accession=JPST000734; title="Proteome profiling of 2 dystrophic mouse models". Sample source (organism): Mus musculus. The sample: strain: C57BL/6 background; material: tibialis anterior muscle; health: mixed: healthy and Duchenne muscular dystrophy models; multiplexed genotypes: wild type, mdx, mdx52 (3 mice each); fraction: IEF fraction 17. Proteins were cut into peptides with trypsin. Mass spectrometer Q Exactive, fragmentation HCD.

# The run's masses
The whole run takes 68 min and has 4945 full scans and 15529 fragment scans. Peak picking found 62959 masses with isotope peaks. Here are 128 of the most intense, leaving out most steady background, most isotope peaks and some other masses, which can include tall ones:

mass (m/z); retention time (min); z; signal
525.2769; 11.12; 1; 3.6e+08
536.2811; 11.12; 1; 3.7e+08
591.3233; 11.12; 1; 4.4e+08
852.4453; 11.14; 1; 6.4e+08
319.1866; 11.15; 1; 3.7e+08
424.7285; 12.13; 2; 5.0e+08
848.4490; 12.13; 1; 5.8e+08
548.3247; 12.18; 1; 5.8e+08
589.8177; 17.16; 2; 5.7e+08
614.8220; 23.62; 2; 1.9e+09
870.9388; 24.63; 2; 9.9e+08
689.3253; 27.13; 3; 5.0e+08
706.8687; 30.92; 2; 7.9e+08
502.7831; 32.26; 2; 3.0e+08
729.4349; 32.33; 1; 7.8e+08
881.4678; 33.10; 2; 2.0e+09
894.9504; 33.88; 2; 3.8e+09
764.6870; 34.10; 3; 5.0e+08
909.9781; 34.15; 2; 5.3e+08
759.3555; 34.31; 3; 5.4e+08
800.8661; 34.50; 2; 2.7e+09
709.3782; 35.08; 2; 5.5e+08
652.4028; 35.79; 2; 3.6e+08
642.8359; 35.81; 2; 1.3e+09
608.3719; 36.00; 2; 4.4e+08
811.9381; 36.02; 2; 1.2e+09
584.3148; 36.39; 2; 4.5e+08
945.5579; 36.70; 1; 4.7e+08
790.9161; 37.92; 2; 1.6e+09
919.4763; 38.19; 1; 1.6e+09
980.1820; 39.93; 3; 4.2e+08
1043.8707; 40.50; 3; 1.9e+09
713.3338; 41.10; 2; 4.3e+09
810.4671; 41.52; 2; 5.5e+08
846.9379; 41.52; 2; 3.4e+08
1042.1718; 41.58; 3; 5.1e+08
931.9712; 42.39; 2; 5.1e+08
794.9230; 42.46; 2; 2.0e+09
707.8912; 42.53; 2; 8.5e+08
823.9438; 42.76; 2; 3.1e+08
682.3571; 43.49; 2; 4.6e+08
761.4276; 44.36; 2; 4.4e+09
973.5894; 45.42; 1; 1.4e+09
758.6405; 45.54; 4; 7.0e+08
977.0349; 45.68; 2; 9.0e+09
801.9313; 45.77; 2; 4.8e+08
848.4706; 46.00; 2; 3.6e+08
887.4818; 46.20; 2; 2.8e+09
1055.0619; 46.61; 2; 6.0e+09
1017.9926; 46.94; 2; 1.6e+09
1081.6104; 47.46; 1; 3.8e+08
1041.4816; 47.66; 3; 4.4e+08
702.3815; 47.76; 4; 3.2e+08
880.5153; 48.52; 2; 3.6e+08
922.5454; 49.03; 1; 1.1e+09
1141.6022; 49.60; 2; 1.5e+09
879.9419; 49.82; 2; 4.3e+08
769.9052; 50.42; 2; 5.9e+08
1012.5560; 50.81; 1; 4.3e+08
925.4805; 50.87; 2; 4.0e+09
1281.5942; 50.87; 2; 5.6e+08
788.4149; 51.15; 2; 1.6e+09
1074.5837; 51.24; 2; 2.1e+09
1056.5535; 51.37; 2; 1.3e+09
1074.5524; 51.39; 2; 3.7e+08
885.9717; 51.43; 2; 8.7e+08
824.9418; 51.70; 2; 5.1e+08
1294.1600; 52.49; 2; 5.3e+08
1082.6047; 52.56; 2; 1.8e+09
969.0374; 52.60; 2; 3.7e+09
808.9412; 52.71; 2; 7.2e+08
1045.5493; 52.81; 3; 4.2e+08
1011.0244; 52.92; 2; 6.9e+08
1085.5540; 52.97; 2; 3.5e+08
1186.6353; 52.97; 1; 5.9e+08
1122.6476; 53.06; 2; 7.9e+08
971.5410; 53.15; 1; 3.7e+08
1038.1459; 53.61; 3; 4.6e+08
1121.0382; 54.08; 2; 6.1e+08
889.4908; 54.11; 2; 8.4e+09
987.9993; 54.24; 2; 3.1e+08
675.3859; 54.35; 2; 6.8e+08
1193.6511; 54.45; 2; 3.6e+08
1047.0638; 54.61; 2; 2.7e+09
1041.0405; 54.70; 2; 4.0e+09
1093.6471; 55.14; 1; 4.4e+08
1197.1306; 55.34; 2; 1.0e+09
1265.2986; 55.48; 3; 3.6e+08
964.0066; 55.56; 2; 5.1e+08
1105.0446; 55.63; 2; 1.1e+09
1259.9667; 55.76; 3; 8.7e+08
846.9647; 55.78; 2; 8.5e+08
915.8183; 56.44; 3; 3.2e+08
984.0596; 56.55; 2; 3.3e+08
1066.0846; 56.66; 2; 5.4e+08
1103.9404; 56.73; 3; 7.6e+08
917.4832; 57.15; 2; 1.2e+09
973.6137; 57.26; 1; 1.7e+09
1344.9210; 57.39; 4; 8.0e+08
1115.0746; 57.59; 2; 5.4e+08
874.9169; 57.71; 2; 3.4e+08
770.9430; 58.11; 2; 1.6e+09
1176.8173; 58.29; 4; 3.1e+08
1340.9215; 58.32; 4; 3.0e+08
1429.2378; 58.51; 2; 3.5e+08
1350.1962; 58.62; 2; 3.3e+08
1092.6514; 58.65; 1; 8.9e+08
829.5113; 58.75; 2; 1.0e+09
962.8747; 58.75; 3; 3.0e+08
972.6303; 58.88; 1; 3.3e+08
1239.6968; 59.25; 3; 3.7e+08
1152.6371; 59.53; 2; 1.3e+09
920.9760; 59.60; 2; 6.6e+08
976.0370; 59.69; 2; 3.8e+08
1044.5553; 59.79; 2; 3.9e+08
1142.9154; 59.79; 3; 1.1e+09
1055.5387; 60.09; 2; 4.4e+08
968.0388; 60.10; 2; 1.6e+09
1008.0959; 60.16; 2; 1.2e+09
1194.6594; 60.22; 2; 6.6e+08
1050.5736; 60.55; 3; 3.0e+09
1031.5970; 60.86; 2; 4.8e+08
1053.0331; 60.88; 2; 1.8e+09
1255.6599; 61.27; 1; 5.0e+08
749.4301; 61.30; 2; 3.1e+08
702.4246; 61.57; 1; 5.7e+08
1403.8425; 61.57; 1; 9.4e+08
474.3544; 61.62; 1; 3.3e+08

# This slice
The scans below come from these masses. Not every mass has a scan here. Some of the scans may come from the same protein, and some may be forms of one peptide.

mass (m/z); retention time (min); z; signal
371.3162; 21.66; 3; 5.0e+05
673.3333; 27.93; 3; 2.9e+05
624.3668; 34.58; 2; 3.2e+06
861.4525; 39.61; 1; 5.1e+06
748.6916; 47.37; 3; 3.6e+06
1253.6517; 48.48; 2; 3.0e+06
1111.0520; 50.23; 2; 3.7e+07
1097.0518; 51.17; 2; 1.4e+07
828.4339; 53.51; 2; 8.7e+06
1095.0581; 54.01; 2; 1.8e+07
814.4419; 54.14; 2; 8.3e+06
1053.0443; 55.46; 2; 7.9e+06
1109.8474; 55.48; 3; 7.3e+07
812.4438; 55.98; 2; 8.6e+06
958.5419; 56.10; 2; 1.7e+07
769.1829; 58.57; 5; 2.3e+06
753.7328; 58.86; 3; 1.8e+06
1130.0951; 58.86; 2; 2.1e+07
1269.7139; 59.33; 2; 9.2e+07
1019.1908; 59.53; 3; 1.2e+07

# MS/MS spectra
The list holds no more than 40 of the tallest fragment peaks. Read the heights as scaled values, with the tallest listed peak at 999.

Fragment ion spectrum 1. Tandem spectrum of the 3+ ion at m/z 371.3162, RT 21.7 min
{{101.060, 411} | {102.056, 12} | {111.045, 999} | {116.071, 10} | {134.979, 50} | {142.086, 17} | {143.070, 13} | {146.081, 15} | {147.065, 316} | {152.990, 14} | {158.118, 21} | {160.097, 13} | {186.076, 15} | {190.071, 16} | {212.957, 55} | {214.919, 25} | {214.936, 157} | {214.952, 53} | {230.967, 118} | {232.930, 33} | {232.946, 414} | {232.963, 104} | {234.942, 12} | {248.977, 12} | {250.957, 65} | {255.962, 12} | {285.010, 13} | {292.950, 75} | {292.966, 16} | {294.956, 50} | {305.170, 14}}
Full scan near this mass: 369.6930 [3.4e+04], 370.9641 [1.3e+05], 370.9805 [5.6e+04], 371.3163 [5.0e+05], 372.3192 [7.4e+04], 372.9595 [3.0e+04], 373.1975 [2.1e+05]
Shortlist: no reliable match

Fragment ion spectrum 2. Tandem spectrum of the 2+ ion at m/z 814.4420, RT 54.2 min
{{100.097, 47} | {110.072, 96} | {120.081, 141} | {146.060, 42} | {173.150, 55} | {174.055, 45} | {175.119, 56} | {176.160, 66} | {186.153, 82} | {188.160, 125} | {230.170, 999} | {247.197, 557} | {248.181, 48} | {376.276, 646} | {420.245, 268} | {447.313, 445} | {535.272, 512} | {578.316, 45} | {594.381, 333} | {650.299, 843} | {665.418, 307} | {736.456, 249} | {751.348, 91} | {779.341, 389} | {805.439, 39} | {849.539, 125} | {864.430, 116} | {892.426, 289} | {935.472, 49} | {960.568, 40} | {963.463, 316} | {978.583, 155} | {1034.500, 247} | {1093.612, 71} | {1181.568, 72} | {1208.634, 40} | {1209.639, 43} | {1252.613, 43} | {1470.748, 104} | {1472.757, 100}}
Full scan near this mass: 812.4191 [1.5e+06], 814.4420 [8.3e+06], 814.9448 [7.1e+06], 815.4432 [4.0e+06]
Shortlist:
1. [TMT6plex]-W[Trp->Kynurenin]DDELAAFAK[TMT6plex]: probable
From: Peptidase inhibitor 16 (Pi16, Q9ET66)
Explained peaks: 120.081 imm. F | 230.170 cleaved tag | 376.276 y1 | 420.245 b1 | 447.313 y2 | 535.272 b2 | 594.381 y3 | 650.299 b3 | 665.418 y4 | 736.456 y5 | 751.348 a4 | 779.341 b4 | 805.439 precursor-H2O^2+ | 849.539 y6 | 864.430 a5 | 892.426 b5 | 935.472 a6 | 960.568 y7-H2O | 963.463 b6 | 978.583 y7 | 1034.500 b7 | 1093.612 y8 | 1181.568 b8 | 1208.634 y9 | 1209.639 y9 isotope | 1252.613 b9

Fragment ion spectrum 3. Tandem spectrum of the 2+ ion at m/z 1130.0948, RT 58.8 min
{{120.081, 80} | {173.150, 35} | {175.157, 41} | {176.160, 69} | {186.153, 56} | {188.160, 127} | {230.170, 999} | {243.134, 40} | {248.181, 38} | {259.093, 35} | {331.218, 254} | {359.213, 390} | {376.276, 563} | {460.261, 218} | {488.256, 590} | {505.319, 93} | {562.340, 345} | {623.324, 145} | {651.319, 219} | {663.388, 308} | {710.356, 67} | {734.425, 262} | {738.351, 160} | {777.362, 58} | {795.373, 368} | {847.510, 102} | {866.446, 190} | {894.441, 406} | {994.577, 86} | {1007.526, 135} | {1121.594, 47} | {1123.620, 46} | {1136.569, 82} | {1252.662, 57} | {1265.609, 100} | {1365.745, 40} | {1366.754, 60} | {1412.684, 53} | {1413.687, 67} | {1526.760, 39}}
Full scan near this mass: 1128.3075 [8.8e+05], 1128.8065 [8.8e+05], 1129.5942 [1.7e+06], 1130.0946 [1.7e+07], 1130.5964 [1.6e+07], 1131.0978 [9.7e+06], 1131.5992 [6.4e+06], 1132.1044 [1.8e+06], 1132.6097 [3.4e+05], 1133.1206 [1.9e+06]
Shortlist:
1. [TMT6plex]-EEYSGVIEEFLATGEK[TMT6plex]: secure
From: Aminopeptidase B (Rnpep, Q8VCT3)
Explained peaks: 120.081 imm. F | 230.170 cleaved tag | 243.134 int IE | 259.093 int EE | 331.218 a1 | 359.213 b1 | 376.276 y1 | 460.261 a2 | 488.256 b2 | 505.319 y2 | 562.340 y3 | 623.324 a3 | 651.319 b3 | 663.388 y4 | 710.356 a4 | 734.425 y5 | 738.351 b4 | 777.362 b5-H2O | 795.373 b5 | 847.510 y6 | 866.446 a6 | 894.441 b6 | 994.577 y7 | 1007.526 b7 | 1123.620 y8 | 1136.569 b8 | 1252.662 y9 | 1265.609 b9 | 1365.745 y10 | 1366.754 y10 isotope | 1412.684 b10 | 1413.687 b10 isotope

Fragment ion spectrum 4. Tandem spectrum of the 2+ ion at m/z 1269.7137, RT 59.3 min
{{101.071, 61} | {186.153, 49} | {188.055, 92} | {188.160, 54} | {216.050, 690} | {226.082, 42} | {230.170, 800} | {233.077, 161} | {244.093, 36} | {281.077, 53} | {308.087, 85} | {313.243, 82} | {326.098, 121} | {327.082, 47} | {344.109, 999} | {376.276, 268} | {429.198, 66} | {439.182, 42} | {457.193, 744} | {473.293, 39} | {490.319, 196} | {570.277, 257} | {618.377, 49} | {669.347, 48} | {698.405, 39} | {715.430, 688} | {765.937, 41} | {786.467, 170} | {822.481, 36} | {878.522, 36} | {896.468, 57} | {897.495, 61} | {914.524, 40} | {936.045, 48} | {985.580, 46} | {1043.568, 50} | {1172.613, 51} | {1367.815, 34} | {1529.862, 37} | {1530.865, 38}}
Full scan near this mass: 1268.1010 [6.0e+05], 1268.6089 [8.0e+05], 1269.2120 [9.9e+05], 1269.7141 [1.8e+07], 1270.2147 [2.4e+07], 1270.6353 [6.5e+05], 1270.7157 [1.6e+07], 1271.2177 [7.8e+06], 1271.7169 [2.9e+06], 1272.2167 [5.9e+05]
Shortlist:
1. [TMT6plex]-DQLIVNLLK[Succinyl]EEQAPQNK[TMT6plex]: favoured
From: L-lactate dehydrogenase A chain (Ldha, P06151), if the peptide is right
Explained peaks: 101.071 imm. Q | 230.170 cleaved tag | 376.276 y1 | 473.293 y2-NH3 | 490.319 y2 | 618.377 y3 | 698.405 y4-NH3 | 715.430 y4 | 786.467 y5 | 897.495 y6-NH3 | 914.524 y6 | 1043.568 y7 | 1172.613 y8

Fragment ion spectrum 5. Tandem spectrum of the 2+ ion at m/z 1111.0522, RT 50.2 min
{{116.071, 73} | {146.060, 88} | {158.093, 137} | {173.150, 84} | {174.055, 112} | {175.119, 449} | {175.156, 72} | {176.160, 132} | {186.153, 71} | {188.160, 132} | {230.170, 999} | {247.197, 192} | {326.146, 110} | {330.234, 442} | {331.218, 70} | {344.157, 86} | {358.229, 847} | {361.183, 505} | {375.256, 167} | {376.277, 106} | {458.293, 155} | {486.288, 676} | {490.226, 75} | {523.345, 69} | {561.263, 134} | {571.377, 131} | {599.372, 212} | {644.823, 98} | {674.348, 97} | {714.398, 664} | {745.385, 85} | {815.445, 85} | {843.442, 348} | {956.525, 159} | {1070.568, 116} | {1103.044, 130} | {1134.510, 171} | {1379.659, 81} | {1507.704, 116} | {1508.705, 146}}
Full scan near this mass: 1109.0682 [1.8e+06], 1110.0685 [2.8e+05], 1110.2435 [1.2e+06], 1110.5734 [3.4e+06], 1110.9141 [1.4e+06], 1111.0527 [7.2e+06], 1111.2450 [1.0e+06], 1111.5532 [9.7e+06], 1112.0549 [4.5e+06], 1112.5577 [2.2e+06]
Shortlist:
1. [TMT6plex]-QQLDELNW[Dioxidation]STALAEGER: probable
From: Synemin (Synm, Q70IV5)
Explained peaks: 158.093 y1-NH3 | 175.119 y1 | 230.170 cleaved tag | 330.234 a1 | 344.157 y3-NH3 | 358.229 b1 | 361.183 y3 | 458.293 a2 | 486.288 b2 | 490.226 y4 | 561.263 y5 | 571.377 a3 | 599.372 b3 | 674.348 y6 | 714.398 b4 | 745.385 y7 | 815.445 a5 | 843.442 b5 | 956.525 b6 | 1070.568 b7 | 1134.510 y10-NH3 | 1507.704 y13 | 1508.705 y13 isotope

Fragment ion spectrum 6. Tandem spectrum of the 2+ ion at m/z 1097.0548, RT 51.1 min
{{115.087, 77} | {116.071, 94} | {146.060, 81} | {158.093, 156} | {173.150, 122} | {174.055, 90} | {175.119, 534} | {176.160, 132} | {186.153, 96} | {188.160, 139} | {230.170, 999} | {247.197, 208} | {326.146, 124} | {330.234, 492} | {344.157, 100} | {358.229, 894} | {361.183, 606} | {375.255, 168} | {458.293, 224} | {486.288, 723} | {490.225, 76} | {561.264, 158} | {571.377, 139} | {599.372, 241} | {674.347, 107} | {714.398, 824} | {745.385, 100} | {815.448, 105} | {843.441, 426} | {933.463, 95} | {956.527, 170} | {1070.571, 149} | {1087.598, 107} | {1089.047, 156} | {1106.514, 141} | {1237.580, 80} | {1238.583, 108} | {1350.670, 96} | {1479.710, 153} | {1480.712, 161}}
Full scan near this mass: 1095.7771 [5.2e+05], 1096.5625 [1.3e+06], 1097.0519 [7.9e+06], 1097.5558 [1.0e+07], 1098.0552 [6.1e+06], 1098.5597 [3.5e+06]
Compared with scan 5, this peptide measures about 27.99 Da lighter. The peaks in common include that scan's b6, b7, y1, y3, y4, y5, y6 and y7. Moved by the same mass: that scan's y13 to 1479.710.
Shortlist:
1. [TMT6plex]-QQLDELNW[Trp->Kynurenin]STALAEGER: probable
From: Synemin (Synm, Q70IV5)
Explained peaks: 158.093 y1-NH3 | 175.119 y1 | 230.170 cleaved tag | 330.234 a1 | 344.157 y3-NH3 | 358.229 b1 | 361.183 y3 | 458.293 a2 | 486.288 b2 | 490.225 y4 | 561.264 y5 | 571.377 a3 | 599.372 b3 | 674.347 y6 | 714.398 b4 | 745.385 y7 | 815.448 a5 | 843.441 b5 | 933.463 y9 | 956.527 b6 | 1070.571 b7 | 1106.514 y10-NH3 | 1237.580 y11 | 1238.583 y11 isotope | 1350.670 y12 | 1479.710 y13 | 1480.712 y13 isotope

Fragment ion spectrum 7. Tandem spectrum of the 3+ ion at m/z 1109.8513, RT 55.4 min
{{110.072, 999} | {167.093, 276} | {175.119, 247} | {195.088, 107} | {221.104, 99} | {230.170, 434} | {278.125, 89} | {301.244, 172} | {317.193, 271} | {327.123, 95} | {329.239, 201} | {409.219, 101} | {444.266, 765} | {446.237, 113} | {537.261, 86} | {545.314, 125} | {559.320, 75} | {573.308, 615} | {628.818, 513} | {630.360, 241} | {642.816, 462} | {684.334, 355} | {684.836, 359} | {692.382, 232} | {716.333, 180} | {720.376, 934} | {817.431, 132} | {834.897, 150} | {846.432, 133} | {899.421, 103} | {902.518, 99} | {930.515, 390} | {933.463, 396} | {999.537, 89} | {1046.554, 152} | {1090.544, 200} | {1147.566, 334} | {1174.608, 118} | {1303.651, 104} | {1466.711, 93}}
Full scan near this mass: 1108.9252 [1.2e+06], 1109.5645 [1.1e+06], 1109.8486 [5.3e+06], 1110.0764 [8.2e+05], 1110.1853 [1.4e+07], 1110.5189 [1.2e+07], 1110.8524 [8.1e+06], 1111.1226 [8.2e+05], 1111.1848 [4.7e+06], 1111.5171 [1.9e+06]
Shortlist:
1. [TMT6plex]-VDEFPLC[Carbamidomethyl]GHM[Oxidation]VSDEYEQLSSEALEAAR: secure
From: Large ribosomal subunit protein uL16-like (Rpl10l, P86048) (or a close relative)
Explained peaks: 110.072 imm. H | 167.093 int GH-CO | 175.119 y1 | 195.088 int GH | 230.170 cleaved tag | 301.244 a1 | 317.193 y3 | 329.239 b1 | 444.266 b2 | 446.237 y4 | 545.314 a3 | 559.320 y5 | 573.308 b3 | 630.360 y6 | 642.816 b9^2+ | 692.382 a4 | 716.333 b10^2+ | 720.376 b4 | 817.431 b5 | 846.432 y8 | 902.518 a6 | 930.515 b6 | 933.463 y9 | 1046.554 y10 | 1090.544 b7 | 1147.566 b8 | 1174.608 y11 | 1303.651 y12 | 1466.711 y13

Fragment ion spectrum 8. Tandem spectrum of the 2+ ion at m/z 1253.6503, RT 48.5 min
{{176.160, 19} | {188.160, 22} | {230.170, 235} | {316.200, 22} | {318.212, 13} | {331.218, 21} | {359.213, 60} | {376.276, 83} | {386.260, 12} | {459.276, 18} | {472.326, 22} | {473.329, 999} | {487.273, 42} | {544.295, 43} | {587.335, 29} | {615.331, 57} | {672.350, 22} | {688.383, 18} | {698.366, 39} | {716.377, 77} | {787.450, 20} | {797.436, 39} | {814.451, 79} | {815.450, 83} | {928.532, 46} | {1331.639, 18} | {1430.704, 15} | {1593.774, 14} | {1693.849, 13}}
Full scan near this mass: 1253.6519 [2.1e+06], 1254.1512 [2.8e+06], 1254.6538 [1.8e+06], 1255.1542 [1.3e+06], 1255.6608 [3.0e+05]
Shortlist:
1. [TMT6plex]-EQGATVLC[Carbamidomethyl]GGEVYVPEDPK[TMT6plex]: secure
From: 4-trimethylaminobutyraldehyde dehydrogenase (Aldh9a1, Q9JLJ2)
Explained peaks: 230.170 cleaved tag | 331.218 a1 | 359.213 b1 | 376.276 y1 | 459.276 a2 | 473.329 y2 | 487.273 b2 | 544.295 b3 | 587.335 a4 | 615.331 b4 | 672.350 y10-H2O^2+ | 688.383 a5 | 698.366 b5-H2O | 716.377 b5 | 787.450 a6 | 797.436 b6-H2O | 814.451 y5 | 815.450 b6 | 928.532 b7 | 1331.639 b11 | 1430.704 b12 | 1593.774 b13

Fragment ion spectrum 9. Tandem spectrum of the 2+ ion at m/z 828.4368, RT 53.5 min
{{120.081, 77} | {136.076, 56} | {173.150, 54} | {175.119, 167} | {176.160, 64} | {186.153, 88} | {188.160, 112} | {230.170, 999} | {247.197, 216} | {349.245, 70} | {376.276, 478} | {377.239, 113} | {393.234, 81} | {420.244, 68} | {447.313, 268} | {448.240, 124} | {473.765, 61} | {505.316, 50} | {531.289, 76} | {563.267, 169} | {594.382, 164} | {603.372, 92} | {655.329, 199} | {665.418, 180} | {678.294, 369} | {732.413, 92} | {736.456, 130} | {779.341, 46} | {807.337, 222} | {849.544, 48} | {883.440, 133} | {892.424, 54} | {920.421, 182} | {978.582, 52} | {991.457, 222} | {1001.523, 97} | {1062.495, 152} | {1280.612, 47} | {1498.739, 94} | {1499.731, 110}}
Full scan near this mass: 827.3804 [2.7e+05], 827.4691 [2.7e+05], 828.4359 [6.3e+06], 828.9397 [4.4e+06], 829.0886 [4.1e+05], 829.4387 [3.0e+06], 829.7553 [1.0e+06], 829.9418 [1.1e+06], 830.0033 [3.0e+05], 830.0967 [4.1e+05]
Relative to scan 2, this peptide measures about 27.99 Da heavier. The peaks in common include that scan's y1, y2, y3, y4, y5, y6 and y7. Moved by the same mass: that scan's b1 to 448.240, b2 to 563.267, b3 to 678.294, b4 to 807.337, b5 to 920.421.
Shortlist:
1. [TMT6plex]-W[Dioxidation]DDELAAFAK[TMT6plex]: probable
From: Peptidase inhibitor 16 (Pi16, Q9ET66)
Explained peaks: 120.081 imm. F | 230.170 cleaved tag | 376.276 y1 | 420.244 a1 | 447.313 y2 | 448.240 b1 | 563.267 b2 | 594.382 y3 | 665.418 y4 | 678.294 b3 | 736.456 y5 | 779.341 a4 | 807.337 b4 | 849.544 y6 | 892.424 a5 | 920.421 b5 | 978.582 y7 | 991.457 b6 | 1062.495 b7 | 1280.612 b9

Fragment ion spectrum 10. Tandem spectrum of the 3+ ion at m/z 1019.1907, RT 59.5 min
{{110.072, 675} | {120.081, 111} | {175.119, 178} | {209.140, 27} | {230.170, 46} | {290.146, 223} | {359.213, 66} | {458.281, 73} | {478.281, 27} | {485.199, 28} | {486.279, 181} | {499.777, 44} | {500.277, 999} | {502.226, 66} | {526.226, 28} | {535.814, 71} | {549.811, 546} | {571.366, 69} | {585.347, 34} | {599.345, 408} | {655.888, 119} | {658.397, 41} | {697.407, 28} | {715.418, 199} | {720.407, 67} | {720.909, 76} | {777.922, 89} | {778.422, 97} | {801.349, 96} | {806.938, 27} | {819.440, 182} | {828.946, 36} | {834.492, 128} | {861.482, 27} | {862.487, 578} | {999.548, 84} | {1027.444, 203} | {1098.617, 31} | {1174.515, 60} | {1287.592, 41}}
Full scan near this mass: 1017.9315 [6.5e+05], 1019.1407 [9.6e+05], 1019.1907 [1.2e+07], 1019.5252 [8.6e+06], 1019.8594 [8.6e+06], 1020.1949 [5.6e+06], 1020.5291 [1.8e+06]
Shortlist:
1. [TMT6plex]-EVLSGFHVVLEDTLLFPEGGGQPDDR: secure
From: Alanyl-tRNA editing protein Aarsd1 (Aarsd1, Q3THG9)
Explained peaks: 110.072 imm. H | 120.081 imm. F | 175.119 y1 | 230.170 cleaved tag | 290.146 y2 | 359.213 b1 | 458.281 b2 | 485.199 y4-NH3 | 500.277 b7^2+ | 502.226 y4 | 526.226 int PEGGGQ | 549.811 b8^2+ | 571.366 b3 | 599.345 b9^2+ | 655.888 b10^2+ | 658.397 b4 | 697.407 b5-H2O | 715.418 b5 | 720.407 b11^2+ | 720.909 b11^2+ isotope | 777.922 b12^2+ | 778.422 b12^2+ isotope | 801.349 y8 | 819.440 b13-H2O^2+ | 834.492 a6 | 862.487 b6 | 999.548 b7 | 1027.444 y10 | 1098.617 b8 | 1174.515 y11 | 1287.592 y12

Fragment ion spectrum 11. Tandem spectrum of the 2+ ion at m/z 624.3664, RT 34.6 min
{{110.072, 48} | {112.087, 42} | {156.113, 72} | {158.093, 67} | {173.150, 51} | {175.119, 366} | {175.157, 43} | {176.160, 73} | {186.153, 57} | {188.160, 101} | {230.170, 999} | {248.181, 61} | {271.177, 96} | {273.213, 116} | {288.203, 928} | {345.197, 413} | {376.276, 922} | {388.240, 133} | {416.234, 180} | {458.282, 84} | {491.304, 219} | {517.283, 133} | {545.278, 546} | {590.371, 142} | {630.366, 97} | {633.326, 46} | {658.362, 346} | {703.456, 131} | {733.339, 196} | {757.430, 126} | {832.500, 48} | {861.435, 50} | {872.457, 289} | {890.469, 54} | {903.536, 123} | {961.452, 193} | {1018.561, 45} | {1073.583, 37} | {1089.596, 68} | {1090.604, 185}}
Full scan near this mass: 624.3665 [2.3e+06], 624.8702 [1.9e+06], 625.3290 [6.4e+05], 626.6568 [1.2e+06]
Shortlist:
1. [TMT6plex]-DAELVDK[TMT6plex]: secure
From: Chromodomain-helicase-DNA-binding protein 1 (Chd1, P40201) (or a close relative)
Explained peaks: 230.170 cleaved tag | 345.197 b1 | 376.276 y1 | 388.240 a2 | 416.234 b2 | 491.304 y2 | 517.283 a3 | 545.278 b3 | 590.371 y3 | 630.366 a4 | 658.362 b4 | 703.456 y4 | 757.430 b5 | 832.500 y5 | 872.457 b6 | 903.536 y6

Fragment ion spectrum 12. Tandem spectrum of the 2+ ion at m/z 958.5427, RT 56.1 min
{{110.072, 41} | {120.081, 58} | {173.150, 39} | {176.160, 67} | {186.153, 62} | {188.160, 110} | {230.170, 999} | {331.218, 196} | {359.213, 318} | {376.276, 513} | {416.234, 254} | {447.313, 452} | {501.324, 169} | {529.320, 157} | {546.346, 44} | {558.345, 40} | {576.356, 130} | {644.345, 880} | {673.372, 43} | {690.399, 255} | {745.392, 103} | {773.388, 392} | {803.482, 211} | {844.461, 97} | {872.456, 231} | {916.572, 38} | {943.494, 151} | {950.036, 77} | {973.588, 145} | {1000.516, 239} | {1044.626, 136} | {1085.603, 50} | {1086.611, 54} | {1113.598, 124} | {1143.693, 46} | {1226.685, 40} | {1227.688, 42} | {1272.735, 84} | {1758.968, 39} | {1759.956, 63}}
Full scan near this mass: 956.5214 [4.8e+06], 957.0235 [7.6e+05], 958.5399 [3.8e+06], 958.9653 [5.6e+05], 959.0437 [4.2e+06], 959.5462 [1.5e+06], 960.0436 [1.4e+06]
Shortlist:
1. [TMT6plex]-EGLDEVAGIINEAK[TMT6plex]: secure
From: Cytoskeleton-associated protein 5 (Ckap5, A2AGT5)
Explained peaks: 230.170 cleaved tag | 331.218 a1 | 359.213 b1 | 376.276 y1 | 416.234 b2 | 447.313 y2 | 501.324 a3 | 529.320 b3 | 558.345 y3-H2O | 576.356 y3 | 644.345 b4 | 673.372 y4-NH3 | 690.399 y4 | 745.392 a5 | 773.388 b5 | 803.482 y5 | 844.461 a6 | 872.456 b6 | 916.572 y6 | 943.494 b7 | 950.036 precursor-NH3^2+ | 973.588 y7 | 1000.516 b8 | 1044.626 y8 | 1085.603 a9 | 1086.611 a9 isotope | 1113.598 b9 | 1143.693 y9 | 1226.685 b10 | 1227.688 b10 isotope | 1272.735 y10

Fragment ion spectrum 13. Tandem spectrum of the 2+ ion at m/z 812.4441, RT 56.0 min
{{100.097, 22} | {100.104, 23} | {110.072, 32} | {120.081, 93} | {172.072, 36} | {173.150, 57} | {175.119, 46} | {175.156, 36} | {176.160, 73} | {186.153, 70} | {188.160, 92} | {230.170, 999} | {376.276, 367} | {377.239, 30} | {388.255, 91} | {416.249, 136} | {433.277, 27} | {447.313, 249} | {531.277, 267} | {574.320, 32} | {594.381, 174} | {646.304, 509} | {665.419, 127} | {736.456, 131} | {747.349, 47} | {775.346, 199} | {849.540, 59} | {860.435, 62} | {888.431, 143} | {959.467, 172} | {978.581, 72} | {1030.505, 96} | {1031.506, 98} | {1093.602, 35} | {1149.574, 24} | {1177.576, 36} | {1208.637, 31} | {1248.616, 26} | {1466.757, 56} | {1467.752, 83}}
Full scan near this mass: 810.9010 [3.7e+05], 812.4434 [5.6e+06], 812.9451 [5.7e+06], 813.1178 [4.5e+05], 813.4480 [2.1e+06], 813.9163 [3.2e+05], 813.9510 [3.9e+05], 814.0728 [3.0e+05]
Compared with scan 2, this peptide measures about 4.00 Da lighter. The peaks in common include scan 2's y2, y3, y4, y5, y6, y7, y8 and y9. Shifted by that mass: scan 2's b1 to 416.249, b2 to 531.277, b3 to 646.304, b4 to 775.346, b5 to 888.431.
Shortlist:
1. [TMT6plex]-WDDELAAFAK[TMT6plex]: secure
From: Peptidase inhibitor 16 (Pi16, Q9ET66)
Explained peaks: 120.081 imm. F | 230.170 cleaved tag | 376.276 y1 | 388.255 a1 | 416.249 b1 | 447.313 y2 | 531.277 b2 | 594.381 y3 | 646.304 b3 | 665.419 y4 | 736.456 y5 | 747.349 a4 | 775.346 b4 | 849.540 y6 | 860.435 a5 | 888.431 b5 | 959.467 b6 | 978.581 y7 | 1030.505 b7 | 1031.506 b7 isotope | 1093.602 y8 | 1149.574 a8 | 1177.576 b8 | 1208.637 y9 | 1248.616 b9

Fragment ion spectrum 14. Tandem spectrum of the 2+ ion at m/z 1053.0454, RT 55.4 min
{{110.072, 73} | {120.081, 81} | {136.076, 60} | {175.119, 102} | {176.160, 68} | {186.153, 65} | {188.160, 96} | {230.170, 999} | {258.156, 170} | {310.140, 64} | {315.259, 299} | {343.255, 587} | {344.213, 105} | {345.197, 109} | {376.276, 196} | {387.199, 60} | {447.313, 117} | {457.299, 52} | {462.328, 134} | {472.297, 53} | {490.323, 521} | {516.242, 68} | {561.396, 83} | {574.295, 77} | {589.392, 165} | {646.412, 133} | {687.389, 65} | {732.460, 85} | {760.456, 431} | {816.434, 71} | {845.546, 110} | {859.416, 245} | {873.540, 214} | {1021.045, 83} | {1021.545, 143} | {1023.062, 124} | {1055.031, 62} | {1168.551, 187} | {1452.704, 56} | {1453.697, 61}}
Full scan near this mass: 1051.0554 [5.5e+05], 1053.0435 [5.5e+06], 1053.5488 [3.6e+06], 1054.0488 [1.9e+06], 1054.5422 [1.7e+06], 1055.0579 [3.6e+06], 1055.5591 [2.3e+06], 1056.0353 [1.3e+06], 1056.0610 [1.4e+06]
Shortlist:
1. [TMT6plex]-LFVGNLPPDITEEEM[Oxidation]R: probable
From: Non-POU domain-containing octamer-binding protein (Nono, Q99K48)
Explained peaks: 120.081 imm. F | 175.119 y1 | 230.170 cleaved tag | 258.156 y2-CH4SO | 310.140 int PPD | 315.259 a1 | 343.255 b1 | 387.199 y3-CH4SO | 462.328 a2 | 490.323 b2 | 516.242 y4-CH4SO | 561.396 a3 | 589.392 b3 | 646.412 b4 | 732.460 a5 | 760.456 b5 | 845.546 a6 | 859.416 y7-CH4SO | 873.540 b6 | 1021.045 precursor-CH4SO^2+ | 1021.545 precursor-CH4SO^2+ isotope | 1168.551 y10-CH4SO | 1452.704 y13-CH4SO | 1453.697 y13-CH4SO isotope

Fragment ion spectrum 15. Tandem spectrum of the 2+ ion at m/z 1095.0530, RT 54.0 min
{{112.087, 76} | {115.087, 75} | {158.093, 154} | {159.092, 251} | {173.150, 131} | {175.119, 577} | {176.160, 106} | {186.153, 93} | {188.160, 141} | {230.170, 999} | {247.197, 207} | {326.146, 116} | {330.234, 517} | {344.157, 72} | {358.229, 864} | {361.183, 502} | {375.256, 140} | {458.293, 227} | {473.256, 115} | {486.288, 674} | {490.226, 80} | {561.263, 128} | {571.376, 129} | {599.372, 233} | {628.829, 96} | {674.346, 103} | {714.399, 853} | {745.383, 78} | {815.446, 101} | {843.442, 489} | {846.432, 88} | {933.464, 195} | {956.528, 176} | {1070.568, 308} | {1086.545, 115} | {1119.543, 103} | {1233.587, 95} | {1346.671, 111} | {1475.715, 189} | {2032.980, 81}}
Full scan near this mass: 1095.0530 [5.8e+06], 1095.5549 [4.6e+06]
Relative to scan 6, the neutral mass is about 4.00 Da lighter. Shared peaks include scan 6's b7, y1, y3, y4, y5, y6, y7 and y9. Moved by the same mass: that scan's y11 to 1233.587, y12 to 1346.671, y13 to 1475.715.
Shortlist:
1. [TMT6plex]-QQLDELNWSTALAEGER: secure
From: Synemin (Synm, Q70IV5)
Explained peaks: 112.087 imm. R-NH3 | 158.093 y1-NH3 | 159.092 imm. W | 175.119 y1 | 230.170 cleaved tag | 330.234 a1 | 344.157 y3-NH3 | 358.229 b1 | 361.183 y3 | 458.293 a2 | 486.288 b2 | 490.226 y4 | 561.263 y5 | 571.376 a3 | 599.372 b3 | 674.346 y6 | 714.399 b4 | 745.383 y7 | 815.446 a5 | 843.442 b5 | 846.432 y8 | 933.464 y9 | 956.528 b6 | 1070.568 b7 | 1086.545 precursor-NH3^2+ | 1119.543 y10 | 1233.587 y11 | 1346.671 y12 | 1475.715 y13

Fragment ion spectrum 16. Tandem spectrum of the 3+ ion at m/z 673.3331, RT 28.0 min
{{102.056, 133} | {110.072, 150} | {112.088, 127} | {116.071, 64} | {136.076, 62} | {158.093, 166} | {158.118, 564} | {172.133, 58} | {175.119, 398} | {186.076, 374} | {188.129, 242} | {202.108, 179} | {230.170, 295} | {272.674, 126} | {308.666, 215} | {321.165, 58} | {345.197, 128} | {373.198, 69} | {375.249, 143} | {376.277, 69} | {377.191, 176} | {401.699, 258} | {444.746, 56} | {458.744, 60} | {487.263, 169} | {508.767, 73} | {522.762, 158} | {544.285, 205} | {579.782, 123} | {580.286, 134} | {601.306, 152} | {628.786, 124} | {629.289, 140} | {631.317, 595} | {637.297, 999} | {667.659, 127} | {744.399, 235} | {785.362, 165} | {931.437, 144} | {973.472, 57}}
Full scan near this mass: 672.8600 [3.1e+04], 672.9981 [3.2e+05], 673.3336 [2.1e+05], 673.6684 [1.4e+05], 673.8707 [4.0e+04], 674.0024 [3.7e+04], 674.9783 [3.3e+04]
Shortlist:
1. [TMT6plex]-DRDGELENDISGPSAGR selected as M+1: secure
From: SH3 and multiple ankyrin repeat domains protein 3 (Shank3, Q4ACU6)
Explained peaks: 102.056 imm. E | 112.088 imm. R-NH3 | 158.093 y1-NH3 | 175.119 y1 | 230.170 cleaved tag | 308.666 b3^2+ | 345.197 b1 | 401.699 b5^2+ | 487.263 y5 | 522.762 b7^2+ | 544.285 y6 | 579.782 b8^2+ | 580.286 b8^2+ isotope | 628.786 b9-NH3^2+ | 629.289 b9-NH3^2+ isotope | 631.317 y7 | 637.297 b9^2+ | 744.399 y8 | 785.362 b5-NH3 | 973.472 y10

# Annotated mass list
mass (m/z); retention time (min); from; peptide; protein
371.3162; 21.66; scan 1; no label; -
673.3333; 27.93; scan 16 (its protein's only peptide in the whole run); [TMT6plex]-DRDGELENDISGPSAGR selected as M+1; Shank3 (rests on one peptide)
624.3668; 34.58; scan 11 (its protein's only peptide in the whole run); [TMT6plex]-DAELVDK[TMT6plex]; Chd1 (or a close relative) (rests on one peptide)
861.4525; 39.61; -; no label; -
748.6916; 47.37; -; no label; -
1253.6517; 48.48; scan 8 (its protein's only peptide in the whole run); [TMT6plex]-EQGATVLC[Carbamidomethyl]GGEVYVPEDPK[TMT6plex]; Aldh9a1 (rests on one peptide)
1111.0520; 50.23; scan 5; [TMT6plex]-QQLDELNW[Dioxidation]STALAEGER; Synm
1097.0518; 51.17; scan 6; [TMT6plex]-QQLDELNW[Trp->Kynurenin]STALAEGER; Synm
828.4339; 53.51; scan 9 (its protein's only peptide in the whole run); [TMT6plex]-W[Dioxidation]DDELAAFAK[TMT6plex]; Pi16 (rests on one peptide)
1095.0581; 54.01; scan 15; [TMT6plex]-QQLDELNWSTALAEGER; Synm
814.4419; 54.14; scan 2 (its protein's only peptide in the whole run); [TMT6plex]-W[Trp->Kynurenin]DDELAAFAK[TMT6plex]; Pi16 (rests on one peptide)
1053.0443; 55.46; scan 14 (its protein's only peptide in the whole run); [TMT6plex]-LFVGNLPPDITEEEM[Oxidation]R; Nono (rests on one peptide)
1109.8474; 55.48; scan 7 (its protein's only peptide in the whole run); [TMT6plex]-VDEFPLC[Carbamidomethyl]GHM[Oxidation]VSDEYEQLSSEALEAAR; Rpl10l (or a close relative) (rests on one peptide)
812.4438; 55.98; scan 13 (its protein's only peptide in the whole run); [TMT6plex]-WDDELAAFAK[TMT6plex]; Pi16 (rests on one peptide)
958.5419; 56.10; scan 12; [TMT6plex]-EGLDEVAGIINEAK[TMT6plex]; Ckap5
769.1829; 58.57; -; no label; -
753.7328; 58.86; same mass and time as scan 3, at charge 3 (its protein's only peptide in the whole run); [TMT6plex]-EEYSGVIEEFLATGEK[TMT6plex]; Rnpep (rests on one peptide)
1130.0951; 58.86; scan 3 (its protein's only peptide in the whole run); [TMT6plex]-EEYSGVIEEFLATGEK[TMT6plex]; Rnpep (rests on one peptide)
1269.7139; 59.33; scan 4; [TMT6plex]-DQLIVNLLK[Succinyl]EEQAPQNK[TMT6plex] (uncertain); Ldha, if the peptide is right
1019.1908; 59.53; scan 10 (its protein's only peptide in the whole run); [TMT6plex]-EVLSGFHVVLEDTLLFPEGGGQPDDR; Aarsd1 (rests on one peptide)